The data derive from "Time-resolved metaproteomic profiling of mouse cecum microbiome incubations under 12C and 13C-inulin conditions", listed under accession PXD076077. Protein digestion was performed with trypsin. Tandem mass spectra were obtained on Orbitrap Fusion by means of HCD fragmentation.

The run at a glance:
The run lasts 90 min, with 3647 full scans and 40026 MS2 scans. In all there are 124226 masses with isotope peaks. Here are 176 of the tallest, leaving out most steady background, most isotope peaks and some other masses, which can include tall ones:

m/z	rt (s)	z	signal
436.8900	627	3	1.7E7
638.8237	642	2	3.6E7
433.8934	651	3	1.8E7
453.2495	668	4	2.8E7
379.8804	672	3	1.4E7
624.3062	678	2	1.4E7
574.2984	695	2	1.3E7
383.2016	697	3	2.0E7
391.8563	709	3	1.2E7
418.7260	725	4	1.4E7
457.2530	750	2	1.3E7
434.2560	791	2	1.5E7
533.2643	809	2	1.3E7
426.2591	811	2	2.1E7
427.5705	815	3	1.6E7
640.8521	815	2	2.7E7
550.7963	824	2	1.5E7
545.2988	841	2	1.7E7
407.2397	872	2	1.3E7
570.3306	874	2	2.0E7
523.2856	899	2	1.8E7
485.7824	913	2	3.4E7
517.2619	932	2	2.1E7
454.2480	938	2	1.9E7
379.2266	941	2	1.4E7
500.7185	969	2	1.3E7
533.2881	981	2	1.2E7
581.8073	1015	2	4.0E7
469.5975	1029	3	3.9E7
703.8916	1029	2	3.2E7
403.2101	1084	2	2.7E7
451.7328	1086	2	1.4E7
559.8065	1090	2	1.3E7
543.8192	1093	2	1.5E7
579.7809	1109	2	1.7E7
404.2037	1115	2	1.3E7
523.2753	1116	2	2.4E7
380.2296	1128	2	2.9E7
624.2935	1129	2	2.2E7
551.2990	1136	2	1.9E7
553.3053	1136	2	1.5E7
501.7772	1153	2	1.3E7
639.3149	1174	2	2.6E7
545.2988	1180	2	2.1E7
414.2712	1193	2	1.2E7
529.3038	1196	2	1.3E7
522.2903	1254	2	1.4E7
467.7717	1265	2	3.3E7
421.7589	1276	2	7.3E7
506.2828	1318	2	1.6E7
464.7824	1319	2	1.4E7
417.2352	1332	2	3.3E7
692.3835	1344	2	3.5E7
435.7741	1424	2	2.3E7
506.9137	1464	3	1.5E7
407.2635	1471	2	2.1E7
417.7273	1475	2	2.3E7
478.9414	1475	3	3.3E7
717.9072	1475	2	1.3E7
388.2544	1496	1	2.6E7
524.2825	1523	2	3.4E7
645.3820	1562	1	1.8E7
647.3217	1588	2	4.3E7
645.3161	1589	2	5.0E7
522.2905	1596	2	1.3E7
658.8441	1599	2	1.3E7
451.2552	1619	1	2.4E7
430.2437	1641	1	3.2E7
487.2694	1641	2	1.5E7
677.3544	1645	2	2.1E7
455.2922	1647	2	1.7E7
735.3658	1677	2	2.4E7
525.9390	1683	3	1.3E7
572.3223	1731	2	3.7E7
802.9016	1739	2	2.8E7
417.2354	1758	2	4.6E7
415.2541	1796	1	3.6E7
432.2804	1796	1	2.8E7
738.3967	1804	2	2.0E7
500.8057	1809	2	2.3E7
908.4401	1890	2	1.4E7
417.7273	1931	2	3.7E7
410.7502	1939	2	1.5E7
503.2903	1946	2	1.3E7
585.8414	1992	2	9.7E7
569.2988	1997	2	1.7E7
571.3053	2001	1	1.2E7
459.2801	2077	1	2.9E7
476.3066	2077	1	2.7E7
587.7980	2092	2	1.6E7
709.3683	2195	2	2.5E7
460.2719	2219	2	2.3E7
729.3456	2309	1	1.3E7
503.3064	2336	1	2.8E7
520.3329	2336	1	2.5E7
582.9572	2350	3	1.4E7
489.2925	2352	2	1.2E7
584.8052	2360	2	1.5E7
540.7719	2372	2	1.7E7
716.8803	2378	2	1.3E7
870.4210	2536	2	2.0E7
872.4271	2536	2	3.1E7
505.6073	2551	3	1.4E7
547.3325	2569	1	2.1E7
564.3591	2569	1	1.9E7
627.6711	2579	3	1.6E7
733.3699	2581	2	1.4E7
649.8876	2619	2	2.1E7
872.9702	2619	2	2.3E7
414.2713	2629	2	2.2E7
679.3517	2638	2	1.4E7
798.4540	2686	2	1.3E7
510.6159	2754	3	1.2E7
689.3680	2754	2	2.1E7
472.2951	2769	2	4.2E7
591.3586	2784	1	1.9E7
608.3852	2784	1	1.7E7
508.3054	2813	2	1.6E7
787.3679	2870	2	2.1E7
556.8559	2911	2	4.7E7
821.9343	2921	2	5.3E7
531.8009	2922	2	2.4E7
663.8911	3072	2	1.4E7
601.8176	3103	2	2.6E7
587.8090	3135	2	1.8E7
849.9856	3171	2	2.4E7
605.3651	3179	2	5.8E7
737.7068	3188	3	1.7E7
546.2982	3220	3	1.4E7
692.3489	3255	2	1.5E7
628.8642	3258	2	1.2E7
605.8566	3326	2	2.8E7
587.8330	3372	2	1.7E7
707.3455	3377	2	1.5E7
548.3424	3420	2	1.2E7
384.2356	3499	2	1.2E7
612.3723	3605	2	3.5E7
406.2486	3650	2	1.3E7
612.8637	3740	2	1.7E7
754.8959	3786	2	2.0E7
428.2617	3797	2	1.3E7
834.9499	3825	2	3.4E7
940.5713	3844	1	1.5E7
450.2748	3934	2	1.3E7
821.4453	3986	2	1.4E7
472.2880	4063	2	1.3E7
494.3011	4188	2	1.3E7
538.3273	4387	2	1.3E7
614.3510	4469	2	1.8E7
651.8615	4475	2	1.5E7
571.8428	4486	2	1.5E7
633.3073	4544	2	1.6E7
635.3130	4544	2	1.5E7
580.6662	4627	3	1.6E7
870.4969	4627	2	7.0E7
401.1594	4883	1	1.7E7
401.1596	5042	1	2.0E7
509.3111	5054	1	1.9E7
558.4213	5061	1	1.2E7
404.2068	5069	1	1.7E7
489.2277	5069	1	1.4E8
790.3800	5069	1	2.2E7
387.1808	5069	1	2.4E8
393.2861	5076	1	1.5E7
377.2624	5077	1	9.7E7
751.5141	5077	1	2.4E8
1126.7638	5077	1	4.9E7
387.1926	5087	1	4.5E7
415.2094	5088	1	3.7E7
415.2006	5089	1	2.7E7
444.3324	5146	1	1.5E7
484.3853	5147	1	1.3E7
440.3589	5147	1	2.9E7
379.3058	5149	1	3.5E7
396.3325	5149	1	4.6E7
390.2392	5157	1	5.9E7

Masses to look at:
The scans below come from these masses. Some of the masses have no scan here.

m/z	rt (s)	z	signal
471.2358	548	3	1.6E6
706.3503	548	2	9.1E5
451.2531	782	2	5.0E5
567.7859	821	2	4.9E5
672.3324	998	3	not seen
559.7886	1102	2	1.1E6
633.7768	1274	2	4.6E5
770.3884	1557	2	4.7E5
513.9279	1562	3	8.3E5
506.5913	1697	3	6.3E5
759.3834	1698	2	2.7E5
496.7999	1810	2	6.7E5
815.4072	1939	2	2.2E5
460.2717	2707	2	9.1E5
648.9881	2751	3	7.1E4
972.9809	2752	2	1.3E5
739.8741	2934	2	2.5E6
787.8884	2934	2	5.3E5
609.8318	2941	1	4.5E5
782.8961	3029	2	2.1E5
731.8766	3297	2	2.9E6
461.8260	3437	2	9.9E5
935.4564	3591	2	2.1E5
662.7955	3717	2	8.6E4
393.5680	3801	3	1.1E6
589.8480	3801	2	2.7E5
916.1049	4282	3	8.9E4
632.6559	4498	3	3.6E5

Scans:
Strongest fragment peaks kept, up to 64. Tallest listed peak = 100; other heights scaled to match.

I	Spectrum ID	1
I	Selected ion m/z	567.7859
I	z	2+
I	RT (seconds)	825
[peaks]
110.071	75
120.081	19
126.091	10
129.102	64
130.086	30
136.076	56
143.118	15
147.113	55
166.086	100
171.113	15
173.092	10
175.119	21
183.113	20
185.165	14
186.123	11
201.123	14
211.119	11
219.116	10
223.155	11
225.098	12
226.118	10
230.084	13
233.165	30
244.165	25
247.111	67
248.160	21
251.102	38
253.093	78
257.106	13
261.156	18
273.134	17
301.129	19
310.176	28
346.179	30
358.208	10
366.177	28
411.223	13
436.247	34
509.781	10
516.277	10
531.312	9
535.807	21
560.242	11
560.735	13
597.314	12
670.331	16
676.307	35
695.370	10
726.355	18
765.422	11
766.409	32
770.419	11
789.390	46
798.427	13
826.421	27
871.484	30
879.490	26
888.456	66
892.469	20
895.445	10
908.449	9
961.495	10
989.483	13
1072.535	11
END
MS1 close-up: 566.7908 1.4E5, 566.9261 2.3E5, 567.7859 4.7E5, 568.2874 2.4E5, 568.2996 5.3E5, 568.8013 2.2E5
Fragment annotation: 147.11 [y1 +K] | 244.17 [y2 +P] | 358.21 [y3 +N] | 516.28 [y5 +SA] | 676.31 [y6 +C[Carbamidomethyl]] | 789.39 [y7 +I] | 888.46 [y8 +V] | 247.11 [b2 +VM[Oxidation]] | 346.18 [b3 +V] | 129.10 [y1-H2O] | 130.09 [y1-NH3] | 183.11 [b2-CH4SO] | 219.12 [a2]
First choice: VM[Oxidation]VIC[Carbamidomethyl]SANPK (99%)

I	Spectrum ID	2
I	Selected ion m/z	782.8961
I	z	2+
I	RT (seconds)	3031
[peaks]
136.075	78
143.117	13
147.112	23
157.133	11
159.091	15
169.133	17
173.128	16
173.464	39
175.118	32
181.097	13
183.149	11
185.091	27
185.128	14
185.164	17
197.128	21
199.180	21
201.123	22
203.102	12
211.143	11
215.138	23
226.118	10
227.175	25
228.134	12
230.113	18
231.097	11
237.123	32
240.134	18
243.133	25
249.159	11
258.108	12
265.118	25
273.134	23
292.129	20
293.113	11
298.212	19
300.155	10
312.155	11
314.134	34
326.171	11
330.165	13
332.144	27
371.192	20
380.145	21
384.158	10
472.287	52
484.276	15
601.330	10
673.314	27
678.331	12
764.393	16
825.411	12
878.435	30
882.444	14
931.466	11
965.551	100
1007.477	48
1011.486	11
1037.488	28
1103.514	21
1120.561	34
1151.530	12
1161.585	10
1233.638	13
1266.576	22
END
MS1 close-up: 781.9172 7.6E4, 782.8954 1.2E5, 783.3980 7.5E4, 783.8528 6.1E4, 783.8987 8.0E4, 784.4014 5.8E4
Fragment annotation: 175.12 [y1 +R] | 472.29 [y4 +PSL] | 601.33 [y5 +E] | 764.39 [y6 +Y] | 878.44 [y7 +N] | 1007.48 [y8 +E] | 1120.56 [y9 +L] | 1233.64 [y10 +L] | 203.10 [b2 +TT] | 332.14 [b3 +E] | 185.09 [b2-H2O] | 314.13 [b3-H2O] | 136.08 [imm(Y)]
First choice: TTELLENYEPSLR (99%)

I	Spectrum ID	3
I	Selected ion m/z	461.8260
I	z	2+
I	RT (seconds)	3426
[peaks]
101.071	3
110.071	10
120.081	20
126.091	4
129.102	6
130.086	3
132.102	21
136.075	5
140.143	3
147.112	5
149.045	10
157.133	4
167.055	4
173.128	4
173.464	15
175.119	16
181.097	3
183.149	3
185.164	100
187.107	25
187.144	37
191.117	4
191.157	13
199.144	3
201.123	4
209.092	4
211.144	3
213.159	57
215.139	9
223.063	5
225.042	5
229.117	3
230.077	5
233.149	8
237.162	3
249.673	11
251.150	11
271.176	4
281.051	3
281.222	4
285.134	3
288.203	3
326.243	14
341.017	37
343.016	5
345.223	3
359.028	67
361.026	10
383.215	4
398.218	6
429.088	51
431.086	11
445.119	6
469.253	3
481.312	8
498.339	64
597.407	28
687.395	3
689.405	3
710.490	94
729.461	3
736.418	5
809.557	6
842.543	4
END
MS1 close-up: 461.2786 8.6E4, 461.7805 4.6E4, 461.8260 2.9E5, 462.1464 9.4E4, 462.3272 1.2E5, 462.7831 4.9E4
Fragment annotation: 175.12 [y1 +R] | 288.20 [y2 +L] | 498.34 [y4 +PI] | 249.67 [y4^2] | 597.41 [y5 +V] | 710.49 [y6 +I] | 809.56 [y7 +V] | 213.16 [b2 +LV] | 326.24 [b3 +I] | 271.18 [y2-NH3] | 481.31 [y4-NH3] | 185.16 [a2] | 183.15 [PI-CO internal] | 211.14 [PI internal]
First choice: LVIVPILR (98%)

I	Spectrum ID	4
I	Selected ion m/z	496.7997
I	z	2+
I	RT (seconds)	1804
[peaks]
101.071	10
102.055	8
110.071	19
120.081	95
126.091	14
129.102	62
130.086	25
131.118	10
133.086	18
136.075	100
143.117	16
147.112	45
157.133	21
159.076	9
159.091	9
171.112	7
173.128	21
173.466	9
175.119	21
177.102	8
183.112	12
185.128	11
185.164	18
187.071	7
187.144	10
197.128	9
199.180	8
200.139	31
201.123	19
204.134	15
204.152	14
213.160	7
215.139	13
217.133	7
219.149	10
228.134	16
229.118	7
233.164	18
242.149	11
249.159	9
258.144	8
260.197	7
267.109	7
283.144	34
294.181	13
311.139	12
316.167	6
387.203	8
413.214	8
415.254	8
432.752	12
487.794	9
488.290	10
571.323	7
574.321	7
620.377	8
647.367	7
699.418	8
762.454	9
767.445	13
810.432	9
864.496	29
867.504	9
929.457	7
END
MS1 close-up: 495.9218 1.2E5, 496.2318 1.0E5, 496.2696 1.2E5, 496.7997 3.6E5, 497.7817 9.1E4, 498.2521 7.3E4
Fragment annotation: 147.11 [y1 +K] | 294.18 [y2 +F] | 620.38 [y6] | 767.45 [y7 +F] | 864.50 [y8 +P] | 432.75 [y8^2] | 699.42 [b7] | 129.10 [y1-H2O] | 130.09 [y1-NH3] | 487.79 [precursor-H2O^2] | 488.29 [precursor-NH3^2] | 316.17 [PFA internal] | 387.20 [PFAA internal] | 571.32 [PFAALA internal] | 120.08 [imm(F)]
First choice: KPFAALAFK (99%)

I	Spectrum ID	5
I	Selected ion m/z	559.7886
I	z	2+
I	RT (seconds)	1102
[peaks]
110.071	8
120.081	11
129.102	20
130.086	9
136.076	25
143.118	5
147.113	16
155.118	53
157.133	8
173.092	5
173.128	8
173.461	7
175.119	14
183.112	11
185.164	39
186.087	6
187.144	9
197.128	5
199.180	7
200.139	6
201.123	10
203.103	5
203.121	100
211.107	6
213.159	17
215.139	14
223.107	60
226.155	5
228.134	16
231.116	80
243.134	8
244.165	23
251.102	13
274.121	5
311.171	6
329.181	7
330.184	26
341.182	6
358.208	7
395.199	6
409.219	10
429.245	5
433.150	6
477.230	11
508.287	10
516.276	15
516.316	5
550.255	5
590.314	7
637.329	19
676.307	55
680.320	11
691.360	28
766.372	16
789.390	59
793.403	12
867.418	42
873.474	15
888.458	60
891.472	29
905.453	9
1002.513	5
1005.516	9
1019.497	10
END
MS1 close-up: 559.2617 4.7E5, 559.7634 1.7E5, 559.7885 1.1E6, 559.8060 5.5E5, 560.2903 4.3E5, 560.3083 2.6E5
Against scan 1, the neutral mass is about 15.99 Da lighter. Shared peaks include that scan's y1, y2, y3, y5, y6, y7 and y8. Moved by the same mass: that scan's b2 to 231.12, b3 to 330.18.
Fragment annotation: 147.11 [y1 +K] | 244.17 [y2 +P] | 358.21 [y3 +N] | 429.25 [y4 +A] | 516.28 [y5 +S] | 676.31 [y6 +C[Carbamidomethyl]] | 789.39 [y7 +I] | 395.20 [y7^2] | 888.46 [y8 +V] | 1019.50 [y9 +M] | 231.12 [b2 +VM] | 330.18 [b3 +V] | 129.10 [y1-H2O] | 130.09 [y1-NH3] | 226.16 [y2-H2O] | 341.18 [y3-NH3] | 203.12 [a2] | 185.16 [VI-CO internal] | 186.09 [AN internal] | 213.16 [VI internal] | 274.12 [IC[Carbamidomethyl] internal] | 433.15 [C[Carbamidomethyl]SAN internal]
First choice: VMVIC[Carbamidomethyl]SANPK (99%)

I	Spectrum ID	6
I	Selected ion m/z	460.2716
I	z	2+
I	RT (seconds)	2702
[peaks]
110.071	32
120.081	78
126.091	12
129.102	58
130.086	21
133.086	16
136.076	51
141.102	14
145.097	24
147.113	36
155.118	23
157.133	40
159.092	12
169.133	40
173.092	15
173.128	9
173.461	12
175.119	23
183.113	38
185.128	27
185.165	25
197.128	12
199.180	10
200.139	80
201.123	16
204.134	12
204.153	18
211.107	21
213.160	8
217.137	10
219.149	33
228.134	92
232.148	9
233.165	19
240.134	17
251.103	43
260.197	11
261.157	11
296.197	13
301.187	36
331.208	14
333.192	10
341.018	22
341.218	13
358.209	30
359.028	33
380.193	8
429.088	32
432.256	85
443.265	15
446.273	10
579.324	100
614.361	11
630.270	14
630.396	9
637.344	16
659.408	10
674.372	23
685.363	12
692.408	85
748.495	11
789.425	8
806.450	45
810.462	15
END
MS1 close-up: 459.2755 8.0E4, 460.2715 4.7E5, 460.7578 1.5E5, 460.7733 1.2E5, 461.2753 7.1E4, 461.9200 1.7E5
Fragment annotation: 175.12 [y1 +R] | 331.21 [y3 +VG] | 432.26 [y4 +T] | 579.32 [y5 +F] | 692.41 [y6 +L] | 806.45 [y7 +N] | 228.13 [b2 +IN] | 341.22 [b3 +L] | 789.43 [y7-NH3] | 211.11 [b2-NH3] | 200.14 [a2] | 120.08 [imm(F)]
First choice: INLFTVGR (99%)

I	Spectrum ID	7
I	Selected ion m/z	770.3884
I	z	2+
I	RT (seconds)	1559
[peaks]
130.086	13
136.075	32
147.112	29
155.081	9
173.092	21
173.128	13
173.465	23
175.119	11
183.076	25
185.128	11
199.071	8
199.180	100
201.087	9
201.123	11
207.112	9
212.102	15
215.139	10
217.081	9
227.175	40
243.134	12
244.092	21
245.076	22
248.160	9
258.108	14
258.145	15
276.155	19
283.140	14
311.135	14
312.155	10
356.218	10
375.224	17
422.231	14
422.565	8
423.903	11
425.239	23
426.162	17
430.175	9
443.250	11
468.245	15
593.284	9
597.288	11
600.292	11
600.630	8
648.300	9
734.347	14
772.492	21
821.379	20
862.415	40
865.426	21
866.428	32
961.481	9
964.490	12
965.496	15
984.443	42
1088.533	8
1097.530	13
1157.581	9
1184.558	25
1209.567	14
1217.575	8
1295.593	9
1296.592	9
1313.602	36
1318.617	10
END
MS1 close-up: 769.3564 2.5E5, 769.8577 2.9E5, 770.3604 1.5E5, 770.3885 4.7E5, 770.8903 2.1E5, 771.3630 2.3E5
Fragment annotation: 147.11 [y1 +K] | 248.16 [y2 +T] | 468.25 [y4 +GY] | 597.29 [y5 +E] | 734.35 [y6 +H] | 821.38 [y7 +S] | 984.44 [y8 +Y] | 1097.53 [y9 +I] | 1184.56 [y10 +S] | 1313.60 [y11 +E] | 227.18 [b2 +II] | 356.22 [b3 +E] | 443.25 [b4 +S] | 130.09 [y1-NH3] | 1295.59 [y11-H2O] | 648.30 [y11-H2O^2] | 425.24 [b4-H2O] | 199.18 [a2] | 173.13 [SI-CO internal] | 199.07 [ES-H2O internal] | 201.12 [SI internal] | 215.14 [IE-CO internal] | 217.08 [ES internal] | 243.13 [IE internal] | 136.08 [imm(Y)] | 1296.59 [y11-H2O M+1]
First choice: IIESIYSHEGYTK (99%)

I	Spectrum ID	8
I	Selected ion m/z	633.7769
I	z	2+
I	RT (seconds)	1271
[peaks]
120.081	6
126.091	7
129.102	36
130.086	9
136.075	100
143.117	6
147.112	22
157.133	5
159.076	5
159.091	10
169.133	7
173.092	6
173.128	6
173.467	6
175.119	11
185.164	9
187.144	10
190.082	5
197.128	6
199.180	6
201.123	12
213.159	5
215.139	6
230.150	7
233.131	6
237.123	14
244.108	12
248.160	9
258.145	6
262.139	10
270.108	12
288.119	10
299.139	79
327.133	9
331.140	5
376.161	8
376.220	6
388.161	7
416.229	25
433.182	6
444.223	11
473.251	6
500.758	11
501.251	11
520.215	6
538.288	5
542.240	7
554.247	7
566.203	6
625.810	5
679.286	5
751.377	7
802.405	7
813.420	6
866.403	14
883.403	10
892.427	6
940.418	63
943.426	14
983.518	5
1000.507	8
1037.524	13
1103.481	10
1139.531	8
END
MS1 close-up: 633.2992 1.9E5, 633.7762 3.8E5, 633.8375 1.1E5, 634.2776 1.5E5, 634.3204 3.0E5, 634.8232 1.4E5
Fragment annotation: 147.11 [y1 +K] | 262.14 [y2 +D] | 538.29 [y4 +YI] | 883.40 [y7 +GC[Carbamidomethyl]Q] | 940.42 [y8 +G] | 1103.48 [y9 +Y] | 327.13 [b2 +YY] | 129.10 [y1-H2O] | 130.09 [y1-NH3] | 299.14 [a2] | 136.08 [imm(Y)]
First choice: YYGGC[Carbamidomethyl]QYIDK (99%)

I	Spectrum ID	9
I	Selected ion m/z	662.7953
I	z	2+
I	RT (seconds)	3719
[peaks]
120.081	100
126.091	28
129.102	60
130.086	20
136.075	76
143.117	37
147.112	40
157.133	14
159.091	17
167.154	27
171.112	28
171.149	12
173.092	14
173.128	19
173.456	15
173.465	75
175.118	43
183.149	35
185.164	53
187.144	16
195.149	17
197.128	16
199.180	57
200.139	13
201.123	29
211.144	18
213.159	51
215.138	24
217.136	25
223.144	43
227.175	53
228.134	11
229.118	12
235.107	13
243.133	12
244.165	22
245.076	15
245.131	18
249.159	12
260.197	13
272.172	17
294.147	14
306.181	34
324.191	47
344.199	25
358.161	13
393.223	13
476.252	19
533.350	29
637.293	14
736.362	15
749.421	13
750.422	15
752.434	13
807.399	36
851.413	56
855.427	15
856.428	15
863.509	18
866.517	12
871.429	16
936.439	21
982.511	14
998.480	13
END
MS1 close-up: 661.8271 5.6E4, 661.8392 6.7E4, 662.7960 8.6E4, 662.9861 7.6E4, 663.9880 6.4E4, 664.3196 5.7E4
Fragment annotation: 175.12 [y1 +R] | 393.22 [y3 +AF] | 637.29 [y5 +ED] | 736.36 [y6 +V] | 807.40 [y7 +A] | 936.44 [y8 +E] | 120.08 [imm(F)]
First choice: ADMAEAVEDAFR (90%)

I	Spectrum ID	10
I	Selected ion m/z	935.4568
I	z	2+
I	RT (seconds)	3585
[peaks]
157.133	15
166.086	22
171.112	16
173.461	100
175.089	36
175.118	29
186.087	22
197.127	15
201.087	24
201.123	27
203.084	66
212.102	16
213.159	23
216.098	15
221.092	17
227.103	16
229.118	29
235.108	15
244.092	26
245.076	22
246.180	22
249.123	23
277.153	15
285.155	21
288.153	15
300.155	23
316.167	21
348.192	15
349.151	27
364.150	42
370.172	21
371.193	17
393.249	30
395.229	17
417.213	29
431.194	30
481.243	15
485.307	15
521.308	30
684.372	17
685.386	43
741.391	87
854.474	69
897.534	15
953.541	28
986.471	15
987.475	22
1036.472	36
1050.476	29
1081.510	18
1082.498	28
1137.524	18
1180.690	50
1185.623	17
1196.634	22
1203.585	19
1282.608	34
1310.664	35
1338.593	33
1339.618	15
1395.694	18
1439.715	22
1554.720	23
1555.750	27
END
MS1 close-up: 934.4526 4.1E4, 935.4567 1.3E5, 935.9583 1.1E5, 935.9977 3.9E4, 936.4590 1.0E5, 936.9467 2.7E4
Fragment annotation: 246.18 [y2 +VK] | 393.25 [y3 +F] | 521.31 [y4 +Q] | 684.37 [y5 +Y] | 741.39 [y6 +G] | 854.47 [y7 +I] | 953.54 [y8 +V] | 1196.63 [y10 +NE] | 1310.66 [y11 +N] | 1439.72 [y12 +E] | 203.08 [b2 +MA] | 316.17 [b3 +L] | 431.19 [b4 +D] | 175.09 [a2] | 300.16 [ALD internal] | 349.15 [GYQ internal]
First choice: MALDENNEVIGYQFVK (99%)

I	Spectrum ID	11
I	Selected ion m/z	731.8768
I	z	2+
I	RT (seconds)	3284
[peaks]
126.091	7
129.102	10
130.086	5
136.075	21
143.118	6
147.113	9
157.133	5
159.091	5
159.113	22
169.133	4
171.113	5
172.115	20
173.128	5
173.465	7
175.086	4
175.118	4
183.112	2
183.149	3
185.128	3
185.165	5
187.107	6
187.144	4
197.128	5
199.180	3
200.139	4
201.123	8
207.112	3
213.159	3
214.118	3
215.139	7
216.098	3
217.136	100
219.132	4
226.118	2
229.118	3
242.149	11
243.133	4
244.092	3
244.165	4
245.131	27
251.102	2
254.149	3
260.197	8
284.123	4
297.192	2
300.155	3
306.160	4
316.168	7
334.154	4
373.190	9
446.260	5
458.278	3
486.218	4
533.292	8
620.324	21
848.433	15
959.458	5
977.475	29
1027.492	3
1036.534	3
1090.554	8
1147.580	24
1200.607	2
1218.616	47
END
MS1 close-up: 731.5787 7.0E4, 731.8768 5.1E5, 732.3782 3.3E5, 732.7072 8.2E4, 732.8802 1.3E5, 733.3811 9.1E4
Fragment annotation: 147.11 [y1 +K] | 260.20 [y2 +L] | 446.26 [y4 +GE] | 533.29 [y5 +S] | 620.32 [y6 +S] | 848.43 [y8 +DI] | 977.48 [y9 +E] | 1090.55 [y10 +L] | 1147.58 [y11 +G] | 1218.62 [y12 +A] | 245.13 [b2 +MI] | 316.17 [b3 +A] | 373.19 [b4 +G] | 129.10 [y1-H2O] | 130.09 [y1-NH3] | 959.46 [y9-H2O] | 1200.61 [y12-H2O] | 217.14 [a2] | 143.12 [GL-CO internal] | 157.13 [IA-CO internal] | 171.11 [GL internal] | 173.13 [IS-CO internal] | 183.11 [IS-H2O internal] | 185.13 [IA internal] | 201.12 [IS internal] | 215.14 [LE-CO internal] | 229.12 [DI internal] | 242.15 [IAG internal] | 243.13 [LE internal] | 300.16 [GLE internal]
First choice: MIAGLEDISSGELK (99%)

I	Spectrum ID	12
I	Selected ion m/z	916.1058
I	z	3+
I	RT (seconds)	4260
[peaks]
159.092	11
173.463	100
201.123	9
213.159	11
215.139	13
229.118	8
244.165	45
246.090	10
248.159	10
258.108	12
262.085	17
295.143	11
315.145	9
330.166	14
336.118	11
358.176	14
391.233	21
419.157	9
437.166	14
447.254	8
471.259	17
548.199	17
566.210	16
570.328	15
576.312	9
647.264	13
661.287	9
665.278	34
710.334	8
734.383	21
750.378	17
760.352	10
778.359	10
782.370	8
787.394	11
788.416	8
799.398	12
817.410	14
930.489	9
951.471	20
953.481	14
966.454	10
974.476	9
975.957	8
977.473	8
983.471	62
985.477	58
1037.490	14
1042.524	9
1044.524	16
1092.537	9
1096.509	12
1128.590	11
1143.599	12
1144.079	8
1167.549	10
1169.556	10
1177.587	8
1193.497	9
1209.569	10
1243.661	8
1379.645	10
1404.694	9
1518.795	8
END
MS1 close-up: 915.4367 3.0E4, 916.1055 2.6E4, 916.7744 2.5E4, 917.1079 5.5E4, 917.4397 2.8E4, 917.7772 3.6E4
Fragment annotation: 244.17 [y2 +PK] | 391.23 [y3 +F] | 576.31 [y5 +GQ] | 734.38 [y7 +GT] | 1096.51 [y10 +SM[Oxidation]Q] | 1167.55 [y11 +A] | 983.47 [y18^2] | 336.12 [b3 +DGY] | 437.17 [b4 +T] | 566.21 [b5 +E] | 665.28 [b6 +V] | 778.36 [b7 +I] | 951.47 [y18-CH4SO^2] | 419.16 [b4-H2O] | 548.20 [b5-H2O] | 647.26 [b6-H2O] | 760.35 [b7-H2O] | 330.17 [TEV internal] | 358.18 [PPY internal] | 471.26 [IPPY internal] | 570.33 [PPYLV internal]
First choice: DGYTEVIPPYLVNDASM[Oxidation]QGTGQFPK with an M+3 precursor (90%)

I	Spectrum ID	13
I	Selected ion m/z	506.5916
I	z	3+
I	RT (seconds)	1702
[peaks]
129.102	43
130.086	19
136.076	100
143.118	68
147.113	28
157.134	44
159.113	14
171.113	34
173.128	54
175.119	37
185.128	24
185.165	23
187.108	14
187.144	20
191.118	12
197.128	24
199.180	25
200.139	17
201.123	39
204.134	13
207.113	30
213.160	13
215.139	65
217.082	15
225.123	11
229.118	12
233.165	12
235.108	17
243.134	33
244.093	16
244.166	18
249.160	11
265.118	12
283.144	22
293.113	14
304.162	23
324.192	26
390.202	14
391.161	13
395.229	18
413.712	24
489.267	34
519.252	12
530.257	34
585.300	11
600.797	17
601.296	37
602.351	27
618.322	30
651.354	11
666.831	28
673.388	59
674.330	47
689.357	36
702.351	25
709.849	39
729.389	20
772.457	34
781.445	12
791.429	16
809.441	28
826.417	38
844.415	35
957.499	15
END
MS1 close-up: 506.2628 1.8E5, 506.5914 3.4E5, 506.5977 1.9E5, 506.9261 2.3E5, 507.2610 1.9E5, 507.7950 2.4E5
Fragment annotation: 175.12 [y1 +R] | 304.16 [y2 +E] | 530.26 [y4 +PE] | 601.30 [y5 +A] | 729.39 [y6 +K] | 844.42 [y7 +D] | 957.50 [y8 +I] | 600.80 [y10^2 +EN] | 674.33 [y11^2 +F] | 709.85 [y12^2 +A] | 171.11 [b2 +VA] | 143.12 [a2] | 391.16 [FEN internal]
First choice: VAFENIDKAPEER (99%)

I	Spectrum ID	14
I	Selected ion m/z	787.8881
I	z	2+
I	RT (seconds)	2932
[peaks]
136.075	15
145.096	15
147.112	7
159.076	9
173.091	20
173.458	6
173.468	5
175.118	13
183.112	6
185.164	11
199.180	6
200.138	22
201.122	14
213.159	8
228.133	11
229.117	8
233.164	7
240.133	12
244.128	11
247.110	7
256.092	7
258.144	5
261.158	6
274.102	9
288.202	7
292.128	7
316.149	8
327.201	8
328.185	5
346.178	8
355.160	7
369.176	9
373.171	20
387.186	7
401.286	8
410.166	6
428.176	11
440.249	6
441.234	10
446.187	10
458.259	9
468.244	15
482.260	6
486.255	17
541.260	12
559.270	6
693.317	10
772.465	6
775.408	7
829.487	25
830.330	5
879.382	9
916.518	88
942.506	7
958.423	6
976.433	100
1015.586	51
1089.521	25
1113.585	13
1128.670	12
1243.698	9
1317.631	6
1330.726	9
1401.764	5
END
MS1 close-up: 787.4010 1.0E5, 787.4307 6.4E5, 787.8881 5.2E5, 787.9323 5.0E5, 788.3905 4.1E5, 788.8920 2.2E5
Fragment annotation: 147.11 [y1 +K] | 693.32 [y6] | 879.38 [y8 +GE] | 976.43 [y9 +P] | 1089.52 [y10 +L] | 1317.63 [y12 +DI] | 159.08 [b2 +GT] | 258.14 [b3 +V] | 373.17 [b4 +D] | 486.26 [b5 +I] | 958.42 [y9-H2O] | 240.13 [b3-H2O] | 355.16 [b4-H2O] | 468.24 [b5-H2O] | 458.26 [a5] | 256.09 [GES-H2O internal] | 274.10 [GES internal] | 316.15 [TVD internal] | 328.19 [VDI internal] | 428.18 [PGESG internal]
First choice: GTVDILPGESGSWEK (80%); GTVDILPADSGSWEK (20%)
Another sequence also explains some of the peaks.

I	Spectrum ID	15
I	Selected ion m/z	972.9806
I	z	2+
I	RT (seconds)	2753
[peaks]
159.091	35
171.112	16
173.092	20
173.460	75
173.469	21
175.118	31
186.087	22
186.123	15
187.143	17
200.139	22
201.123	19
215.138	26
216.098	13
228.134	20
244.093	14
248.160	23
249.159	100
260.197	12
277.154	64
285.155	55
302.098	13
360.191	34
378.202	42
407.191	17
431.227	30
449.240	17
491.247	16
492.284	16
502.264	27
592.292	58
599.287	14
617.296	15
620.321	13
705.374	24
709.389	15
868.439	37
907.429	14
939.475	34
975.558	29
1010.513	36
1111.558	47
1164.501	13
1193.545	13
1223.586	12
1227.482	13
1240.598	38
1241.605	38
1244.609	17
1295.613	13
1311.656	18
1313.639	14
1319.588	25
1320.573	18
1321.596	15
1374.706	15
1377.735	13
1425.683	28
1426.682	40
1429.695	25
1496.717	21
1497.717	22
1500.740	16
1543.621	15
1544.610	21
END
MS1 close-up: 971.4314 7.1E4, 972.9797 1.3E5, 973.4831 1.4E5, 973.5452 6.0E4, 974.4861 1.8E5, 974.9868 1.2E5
Fragment annotation: 248.16 [y2 +TK] | 491.25 [y4 +NE] | 592.29 [y5 +T] | 705.37 [y6 +I] | 868.44 [y7 +Y] | 939.48 [y8 +A] | 1010.51 [y9 +A] | 1111.56 [y10 +T] | 1425.68 [y13 +NAE] | 1496.72 [y14 +A] | 277.15 [b2 +YL] | 378.20 [b3 +T] | 449.24 [b4 +A] | 1223.59 [y11-NH3] | 360.19 [b3-H2O] | 431.23 [b4-H2O] | 502.26 [b5-H2O] | 617.30 [b6-NH3] | 249.16 [a2] | 173.09 [TA internal] | 186.09 [AN internal] | 187.14 [LT-CO internal] | 215.14 [LT internal] | 216.10 [TN internal] | 244.09 [NE internal] | 407.19 [TAAY internal] | 1426.68 [y13 M+1] | 1497.72 [y14 M+1]
First choice: YLTAANAETAAYITNETK (99%)

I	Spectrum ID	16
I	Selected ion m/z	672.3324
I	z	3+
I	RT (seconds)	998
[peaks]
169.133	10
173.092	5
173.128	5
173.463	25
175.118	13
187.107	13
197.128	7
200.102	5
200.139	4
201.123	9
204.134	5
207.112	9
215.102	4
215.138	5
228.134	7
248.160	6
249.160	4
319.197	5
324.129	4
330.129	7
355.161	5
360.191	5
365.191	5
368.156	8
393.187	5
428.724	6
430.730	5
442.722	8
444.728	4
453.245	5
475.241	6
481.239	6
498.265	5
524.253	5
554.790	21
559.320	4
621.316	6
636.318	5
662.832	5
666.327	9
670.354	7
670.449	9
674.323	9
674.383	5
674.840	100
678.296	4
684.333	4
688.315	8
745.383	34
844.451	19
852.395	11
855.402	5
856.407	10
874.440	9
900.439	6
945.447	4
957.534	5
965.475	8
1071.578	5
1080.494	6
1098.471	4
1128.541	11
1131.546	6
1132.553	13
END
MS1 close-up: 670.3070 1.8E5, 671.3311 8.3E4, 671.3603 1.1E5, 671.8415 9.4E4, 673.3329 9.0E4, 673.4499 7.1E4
Fragment annotation: 248.16 [y2 +TK] | 319.20 [y3 +A] | 636.32 [y6 +TTD] | 852.40 [y8 +TD] | 965.48 [y9 +I] | 1128.54 [y10 +Y] | 662.83 [y12^2 +PV] | 228.13 [b2 +IN] | 365.19 [b3 +H] | 688.32 [b6 +ADH] | 393.19 [b7^2 +P] | 442.72 [b8^2 +V] | 524.25 [b9^2 +Y] | 200.14 [a2]
First choice: INHADHPVYITDTTDATK with an M+3 precursor (99%)

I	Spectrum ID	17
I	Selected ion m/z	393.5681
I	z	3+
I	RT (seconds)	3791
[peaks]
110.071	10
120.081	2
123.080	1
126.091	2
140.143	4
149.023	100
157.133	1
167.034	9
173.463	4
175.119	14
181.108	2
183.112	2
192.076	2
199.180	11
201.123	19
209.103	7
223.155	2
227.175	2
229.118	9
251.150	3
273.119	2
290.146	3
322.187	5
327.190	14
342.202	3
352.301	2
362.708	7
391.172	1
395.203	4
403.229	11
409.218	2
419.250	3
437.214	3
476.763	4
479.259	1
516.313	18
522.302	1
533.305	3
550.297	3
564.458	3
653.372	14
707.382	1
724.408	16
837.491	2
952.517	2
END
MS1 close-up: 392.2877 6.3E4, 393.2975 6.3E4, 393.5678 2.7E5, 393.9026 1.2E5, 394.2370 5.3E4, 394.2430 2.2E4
Fragment annotation: 175.12 [y1 +R] | 290.15 [y2 +D] | 403.23 [y3 +L] | 516.31 [y4 +L] | 653.37 [y5 +H] | 327.19 [y5^2] | 724.41 [y6 +A] | 362.71 [y6^2] | 837.49 [y7 +I] | 419.25 [y7^2] | 952.52 [y8 +D] | 476.76 [y8^2] | 533.31 [y9^2 +L] | 227.18 [b2 +IL] | 342.20 [b3 +D] | 273.12 [y2-NH3] | 707.38 [y6-NH3] | 199.18 [a2] | 181.11 [AH-CO internal] | 201.12 [LD-CO internal] | 209.10 [AH internal] | 223.16 [HL-CO internal] | 229.12 [LD internal] | 251.15 [HL internal] | 322.19 [IAH internal] | 437.21 [DIAH internal] | 479.26 [HLLD internal] | 110.07 [imm(H)]
First choice: ILDIAHLLDR (99%)

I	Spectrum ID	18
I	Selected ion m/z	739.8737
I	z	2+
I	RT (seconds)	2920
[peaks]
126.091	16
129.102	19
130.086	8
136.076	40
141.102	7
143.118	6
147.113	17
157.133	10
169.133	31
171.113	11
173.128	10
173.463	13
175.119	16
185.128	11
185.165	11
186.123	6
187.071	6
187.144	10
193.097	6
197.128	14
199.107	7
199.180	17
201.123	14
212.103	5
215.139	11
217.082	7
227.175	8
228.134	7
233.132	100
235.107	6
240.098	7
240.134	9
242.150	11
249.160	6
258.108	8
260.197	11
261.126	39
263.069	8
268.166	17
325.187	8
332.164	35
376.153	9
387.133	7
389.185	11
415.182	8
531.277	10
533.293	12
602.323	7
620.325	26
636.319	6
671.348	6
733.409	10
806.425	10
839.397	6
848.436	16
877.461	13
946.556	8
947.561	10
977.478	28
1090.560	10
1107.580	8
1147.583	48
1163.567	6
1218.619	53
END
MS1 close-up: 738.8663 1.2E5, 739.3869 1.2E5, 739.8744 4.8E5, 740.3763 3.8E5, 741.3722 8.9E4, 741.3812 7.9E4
Compared with scan 11, the neutral mass is about 15.99 Da heavier. Shared peaks include that scan's y2, y5, y6, y8, y9, y10, y11 and y12. Moved by the same mass: scan 11's b2 to 261.13, b3 to 332.16, b4 to 389.19.
Fragment annotation: 147.11 [y1 +K] | 260.20 [y2 +L] | 533.29 [y5 +SGE] | 620.33 [y6 +S] | 733.41 [y7 +I] | 848.44 [y8 +D] | 977.48 [y9 +E] | 1090.56 [y10 +L] | 1147.58 [y11 +G] | 1218.62 [y12 +A] | 261.13 [b2 +M[Oxidation]I] | 332.16 [b3 +A] | 389.19 [b4 +G] | 129.10 [y1-H2O] | 130.09 [y1-NH3] | 197.13 [b2-CH4SO] | 268.17 [b3-CH4SO] | 325.19 [b4-CH4SO] | 233.13 [a2] | 143.12 [GL-CO internal] | 157.13 [IA-CO internal] | 171.11 [GL internal] | 173.13 [IS-CO internal] | 185.13 [IA internal] | 187.07 [GE internal] | 201.12 [IS internal] | 242.15 [IAG internal] | 415.18 [GLED internal]
First choice: M[Oxidation]IAGLEDISSGELK (99%)

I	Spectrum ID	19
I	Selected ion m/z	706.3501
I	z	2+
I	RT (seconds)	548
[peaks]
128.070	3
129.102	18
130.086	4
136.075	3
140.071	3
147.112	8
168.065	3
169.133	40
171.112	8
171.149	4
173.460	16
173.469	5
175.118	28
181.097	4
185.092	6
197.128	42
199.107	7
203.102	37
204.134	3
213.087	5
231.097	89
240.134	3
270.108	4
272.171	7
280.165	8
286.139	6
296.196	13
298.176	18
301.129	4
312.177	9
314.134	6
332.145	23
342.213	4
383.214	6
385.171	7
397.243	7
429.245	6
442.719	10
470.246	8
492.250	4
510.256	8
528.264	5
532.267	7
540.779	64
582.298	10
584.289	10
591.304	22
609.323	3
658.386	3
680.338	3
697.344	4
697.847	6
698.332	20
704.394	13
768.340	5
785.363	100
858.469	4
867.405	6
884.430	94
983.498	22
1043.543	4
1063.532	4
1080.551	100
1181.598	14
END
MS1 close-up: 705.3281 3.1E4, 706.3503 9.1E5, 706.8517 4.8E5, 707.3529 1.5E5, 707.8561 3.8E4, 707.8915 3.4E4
Fragment annotation: 175.12 [y1 +R] | 312.18 [y2 +H] | 383.21 [y3 +A] | 470.25 [y4 +S] | 584.29 [y5 +N] | 698.33 [y6 +N] | 785.36 [y7 +S] | 884.43 [y8 +V] | 442.72 [y8^2] | 983.50 [y9 +V] | 492.25 [y9^2] | 1080.55 [y10 +P] | 540.78 [y10^2] | 1181.60 [y11 +T] | 591.30 [y11^2] | 231.10 [b2 +TE] | 332.15 [b3 +T] | 528.26 [b5 +PV] | 768.34 [y7-NH3] | 867.41 [y8-NH3] | 1063.53 [y10-NH3] | 532.27 [y10-NH3^2] | 582.30 [y11-H2O^2] | 213.09 [b2-H2O] | 314.13 [b3-H2O] | 510.26 [b5-H2O] | 609.32 [b6-H2O] | 203.10 [a2] | 697.34 [precursor-H2O^2] | 169.13 [PV-CO internal] | 171.11 [TP-CO internal] | 181.10 [TP-H2O internal] | 197.13 [PV internal] | 199.11 [TP internal] | 280.17 [TPV-H2O internal] | 296.20 [PVV internal] | 298.18 [TPV internal] | 397.24 [TPVV internal] | 697.85 [precursor-H2O^2 M+1]
First choice: TETPVVSNNSAHR (99%)

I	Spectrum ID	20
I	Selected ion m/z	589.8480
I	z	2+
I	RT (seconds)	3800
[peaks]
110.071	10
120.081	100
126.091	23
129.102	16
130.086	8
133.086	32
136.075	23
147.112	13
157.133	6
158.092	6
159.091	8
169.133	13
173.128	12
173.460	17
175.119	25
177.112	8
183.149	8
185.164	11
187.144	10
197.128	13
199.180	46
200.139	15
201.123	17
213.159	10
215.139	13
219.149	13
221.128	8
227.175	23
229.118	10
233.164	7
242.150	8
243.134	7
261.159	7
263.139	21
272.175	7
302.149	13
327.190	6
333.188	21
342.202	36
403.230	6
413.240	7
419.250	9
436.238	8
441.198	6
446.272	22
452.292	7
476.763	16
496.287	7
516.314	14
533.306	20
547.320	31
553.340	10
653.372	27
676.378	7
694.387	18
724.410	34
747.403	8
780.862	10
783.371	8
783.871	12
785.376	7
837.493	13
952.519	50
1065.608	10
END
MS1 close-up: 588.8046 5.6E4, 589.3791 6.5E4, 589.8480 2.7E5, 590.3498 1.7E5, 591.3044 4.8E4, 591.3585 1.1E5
The same neutral mass as scan 17, at another charge and at about the same time. The peaks in common include scan 17's y5, y5^2, y6, y7, y7^2, y8, y8^2 and y9^2.
Fragment annotation: 175.12 [y1 +R] | 403.23 [y3 +LD] | 516.31 [y4 +L] | 653.37 [y5 +H] | 327.19 [y5^2] | 724.41 [y6 +A] | 837.49 [y7 +I] | 419.25 [y7^2] | 952.52 [y8 +D] | 476.76 [y8^2] | 1065.61 [y9 +L] | 533.31 [y9^2] | 227.18 [b2 +IL] | 342.20 [b3 +D] | 158.09 [y1-NH3] | 199.18 [a2] | 413.24 [LDIA internal] | 110.07 [imm(H)]
First choice: ILDIAHLLDR (99%)

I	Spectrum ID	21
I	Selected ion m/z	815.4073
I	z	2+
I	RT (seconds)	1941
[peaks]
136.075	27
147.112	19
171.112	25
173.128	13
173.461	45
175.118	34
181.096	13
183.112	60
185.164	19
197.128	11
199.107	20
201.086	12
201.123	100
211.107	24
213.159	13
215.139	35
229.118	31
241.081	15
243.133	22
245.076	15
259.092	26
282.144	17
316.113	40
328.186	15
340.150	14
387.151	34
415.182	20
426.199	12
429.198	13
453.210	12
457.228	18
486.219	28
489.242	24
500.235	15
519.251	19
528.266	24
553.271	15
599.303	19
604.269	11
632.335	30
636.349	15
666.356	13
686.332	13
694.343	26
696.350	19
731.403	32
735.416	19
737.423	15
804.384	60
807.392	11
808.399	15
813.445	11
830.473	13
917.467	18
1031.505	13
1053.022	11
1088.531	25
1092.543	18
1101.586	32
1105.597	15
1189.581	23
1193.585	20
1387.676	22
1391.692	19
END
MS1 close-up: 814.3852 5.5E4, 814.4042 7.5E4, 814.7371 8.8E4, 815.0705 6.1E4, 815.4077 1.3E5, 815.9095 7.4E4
Fragment annotation: 175.12 [y1 +R] | 489.24 [y4 +ANE] | 604.27 [y5 +D] | 804.38 [y7 +SI] | 917.47 [y8 +I] | 1031.51 [y9 +N] | 1088.53 [y10 +G] | 1189.58 [y11 +T] | 1387.68 [y13 +PT] | 694.34 [y13^2] | 243.13 [b2 +IE] | 599.30 [b6] | 215.14 [a2] | 429.20 [EPTT internal]
First choice: IEPTTGNISIDANER (99%)

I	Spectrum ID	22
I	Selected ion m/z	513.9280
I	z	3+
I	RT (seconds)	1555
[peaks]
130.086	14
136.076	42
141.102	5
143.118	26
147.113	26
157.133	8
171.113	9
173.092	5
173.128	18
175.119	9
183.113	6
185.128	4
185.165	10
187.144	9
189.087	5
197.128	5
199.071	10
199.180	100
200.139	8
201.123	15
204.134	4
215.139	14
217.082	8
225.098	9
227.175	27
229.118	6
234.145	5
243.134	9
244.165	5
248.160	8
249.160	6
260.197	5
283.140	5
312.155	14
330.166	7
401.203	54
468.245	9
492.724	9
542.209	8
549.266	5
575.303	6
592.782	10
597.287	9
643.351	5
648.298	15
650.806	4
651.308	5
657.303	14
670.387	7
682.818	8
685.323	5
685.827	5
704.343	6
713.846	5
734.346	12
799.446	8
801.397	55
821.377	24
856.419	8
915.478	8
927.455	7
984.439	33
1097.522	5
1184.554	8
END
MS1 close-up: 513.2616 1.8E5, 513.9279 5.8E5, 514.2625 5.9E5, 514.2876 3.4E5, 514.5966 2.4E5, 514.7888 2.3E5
Same neutral mass as scan 7, in a different charge state and at about the same time. The peaks in common include scan 7's y2, y4, y5, y6, y7, y8, y9 and y10.
Fragment annotation: 147.11 [y1 +K] | 248.16 [y2 +T] | 468.25 [y4 +GY] | 597.29 [y5 +E] | 734.35 [y6 +H] | 821.38 [y7 +S] | 984.44 [y8 +Y] | 492.72 [y8^2] | 1097.52 [y9 +I] | 549.27 [y9^2] | 1184.55 [y10 +S] | 592.78 [y10^2] | 657.30 [y11^2 +E] | 713.85 [y12^2 +I] | 227.18 [b2 +II] | 130.09 [y1-NH3] | 648.30 [y11-H2O^2] | 199.18 [a2] | 173.13 [SI-CO internal] | 183.11 [SI-H2O internal] | 189.09 [ES-CO internal] | 199.07 [ES-H2O internal] | 201.12 [SI internal] | 215.14 [IE-CO internal] | 217.08 [ES internal] | 225.10 [SH internal] | 243.13 [IE internal] | 312.16 [IES-H2O internal] | 330.17 [IES internal] | 136.08 [imm(Y)]
First choice: IIESIYSHEGYTK (99%)

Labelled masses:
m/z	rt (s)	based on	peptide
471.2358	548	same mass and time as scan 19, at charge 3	TETPVVSNNSAHR
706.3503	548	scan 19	TETPVVSNNSAHR
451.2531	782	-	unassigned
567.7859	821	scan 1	VM[Oxidation]VIC[Carbamidomethyl]SANPK
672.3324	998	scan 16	INHADHPVYITDTTDATK with an M+3 precursor
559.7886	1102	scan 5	VMVIC[Carbamidomethyl]SANPK
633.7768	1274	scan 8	YYGGC[Carbamidomethyl]QYIDK
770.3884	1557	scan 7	IIESIYSHEGYTK
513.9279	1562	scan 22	IIESIYSHEGYTK
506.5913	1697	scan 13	VAFENIDKAPEER
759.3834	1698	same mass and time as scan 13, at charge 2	VAFENIDKAPEER
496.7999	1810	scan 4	KPFAALAFK
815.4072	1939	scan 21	IEPTTGNISIDANER
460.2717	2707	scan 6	INLFTVGR
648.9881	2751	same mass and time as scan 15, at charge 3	YLTAANAETAAYITNETK
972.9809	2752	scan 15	YLTAANAETAAYITNETK
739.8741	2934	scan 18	M[Oxidation]IAGLEDISSGELK
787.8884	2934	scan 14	GTVDILPGESGSWEK (uncertain)
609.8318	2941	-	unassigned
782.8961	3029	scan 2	TTELLENYEPSLR
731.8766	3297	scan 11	MIAGLEDISSGELK
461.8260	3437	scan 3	LVIVPILR
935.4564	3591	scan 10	MALDENNEVIGYQFVK
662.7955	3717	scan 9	ADMAEAVEDAFR
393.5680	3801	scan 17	ILDIAHLLDR
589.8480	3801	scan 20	ILDIAHLLDR
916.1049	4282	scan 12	DGYTEVIPPYLVNDASM[Oxidation]QGTGQFPK with an M+3 precursor
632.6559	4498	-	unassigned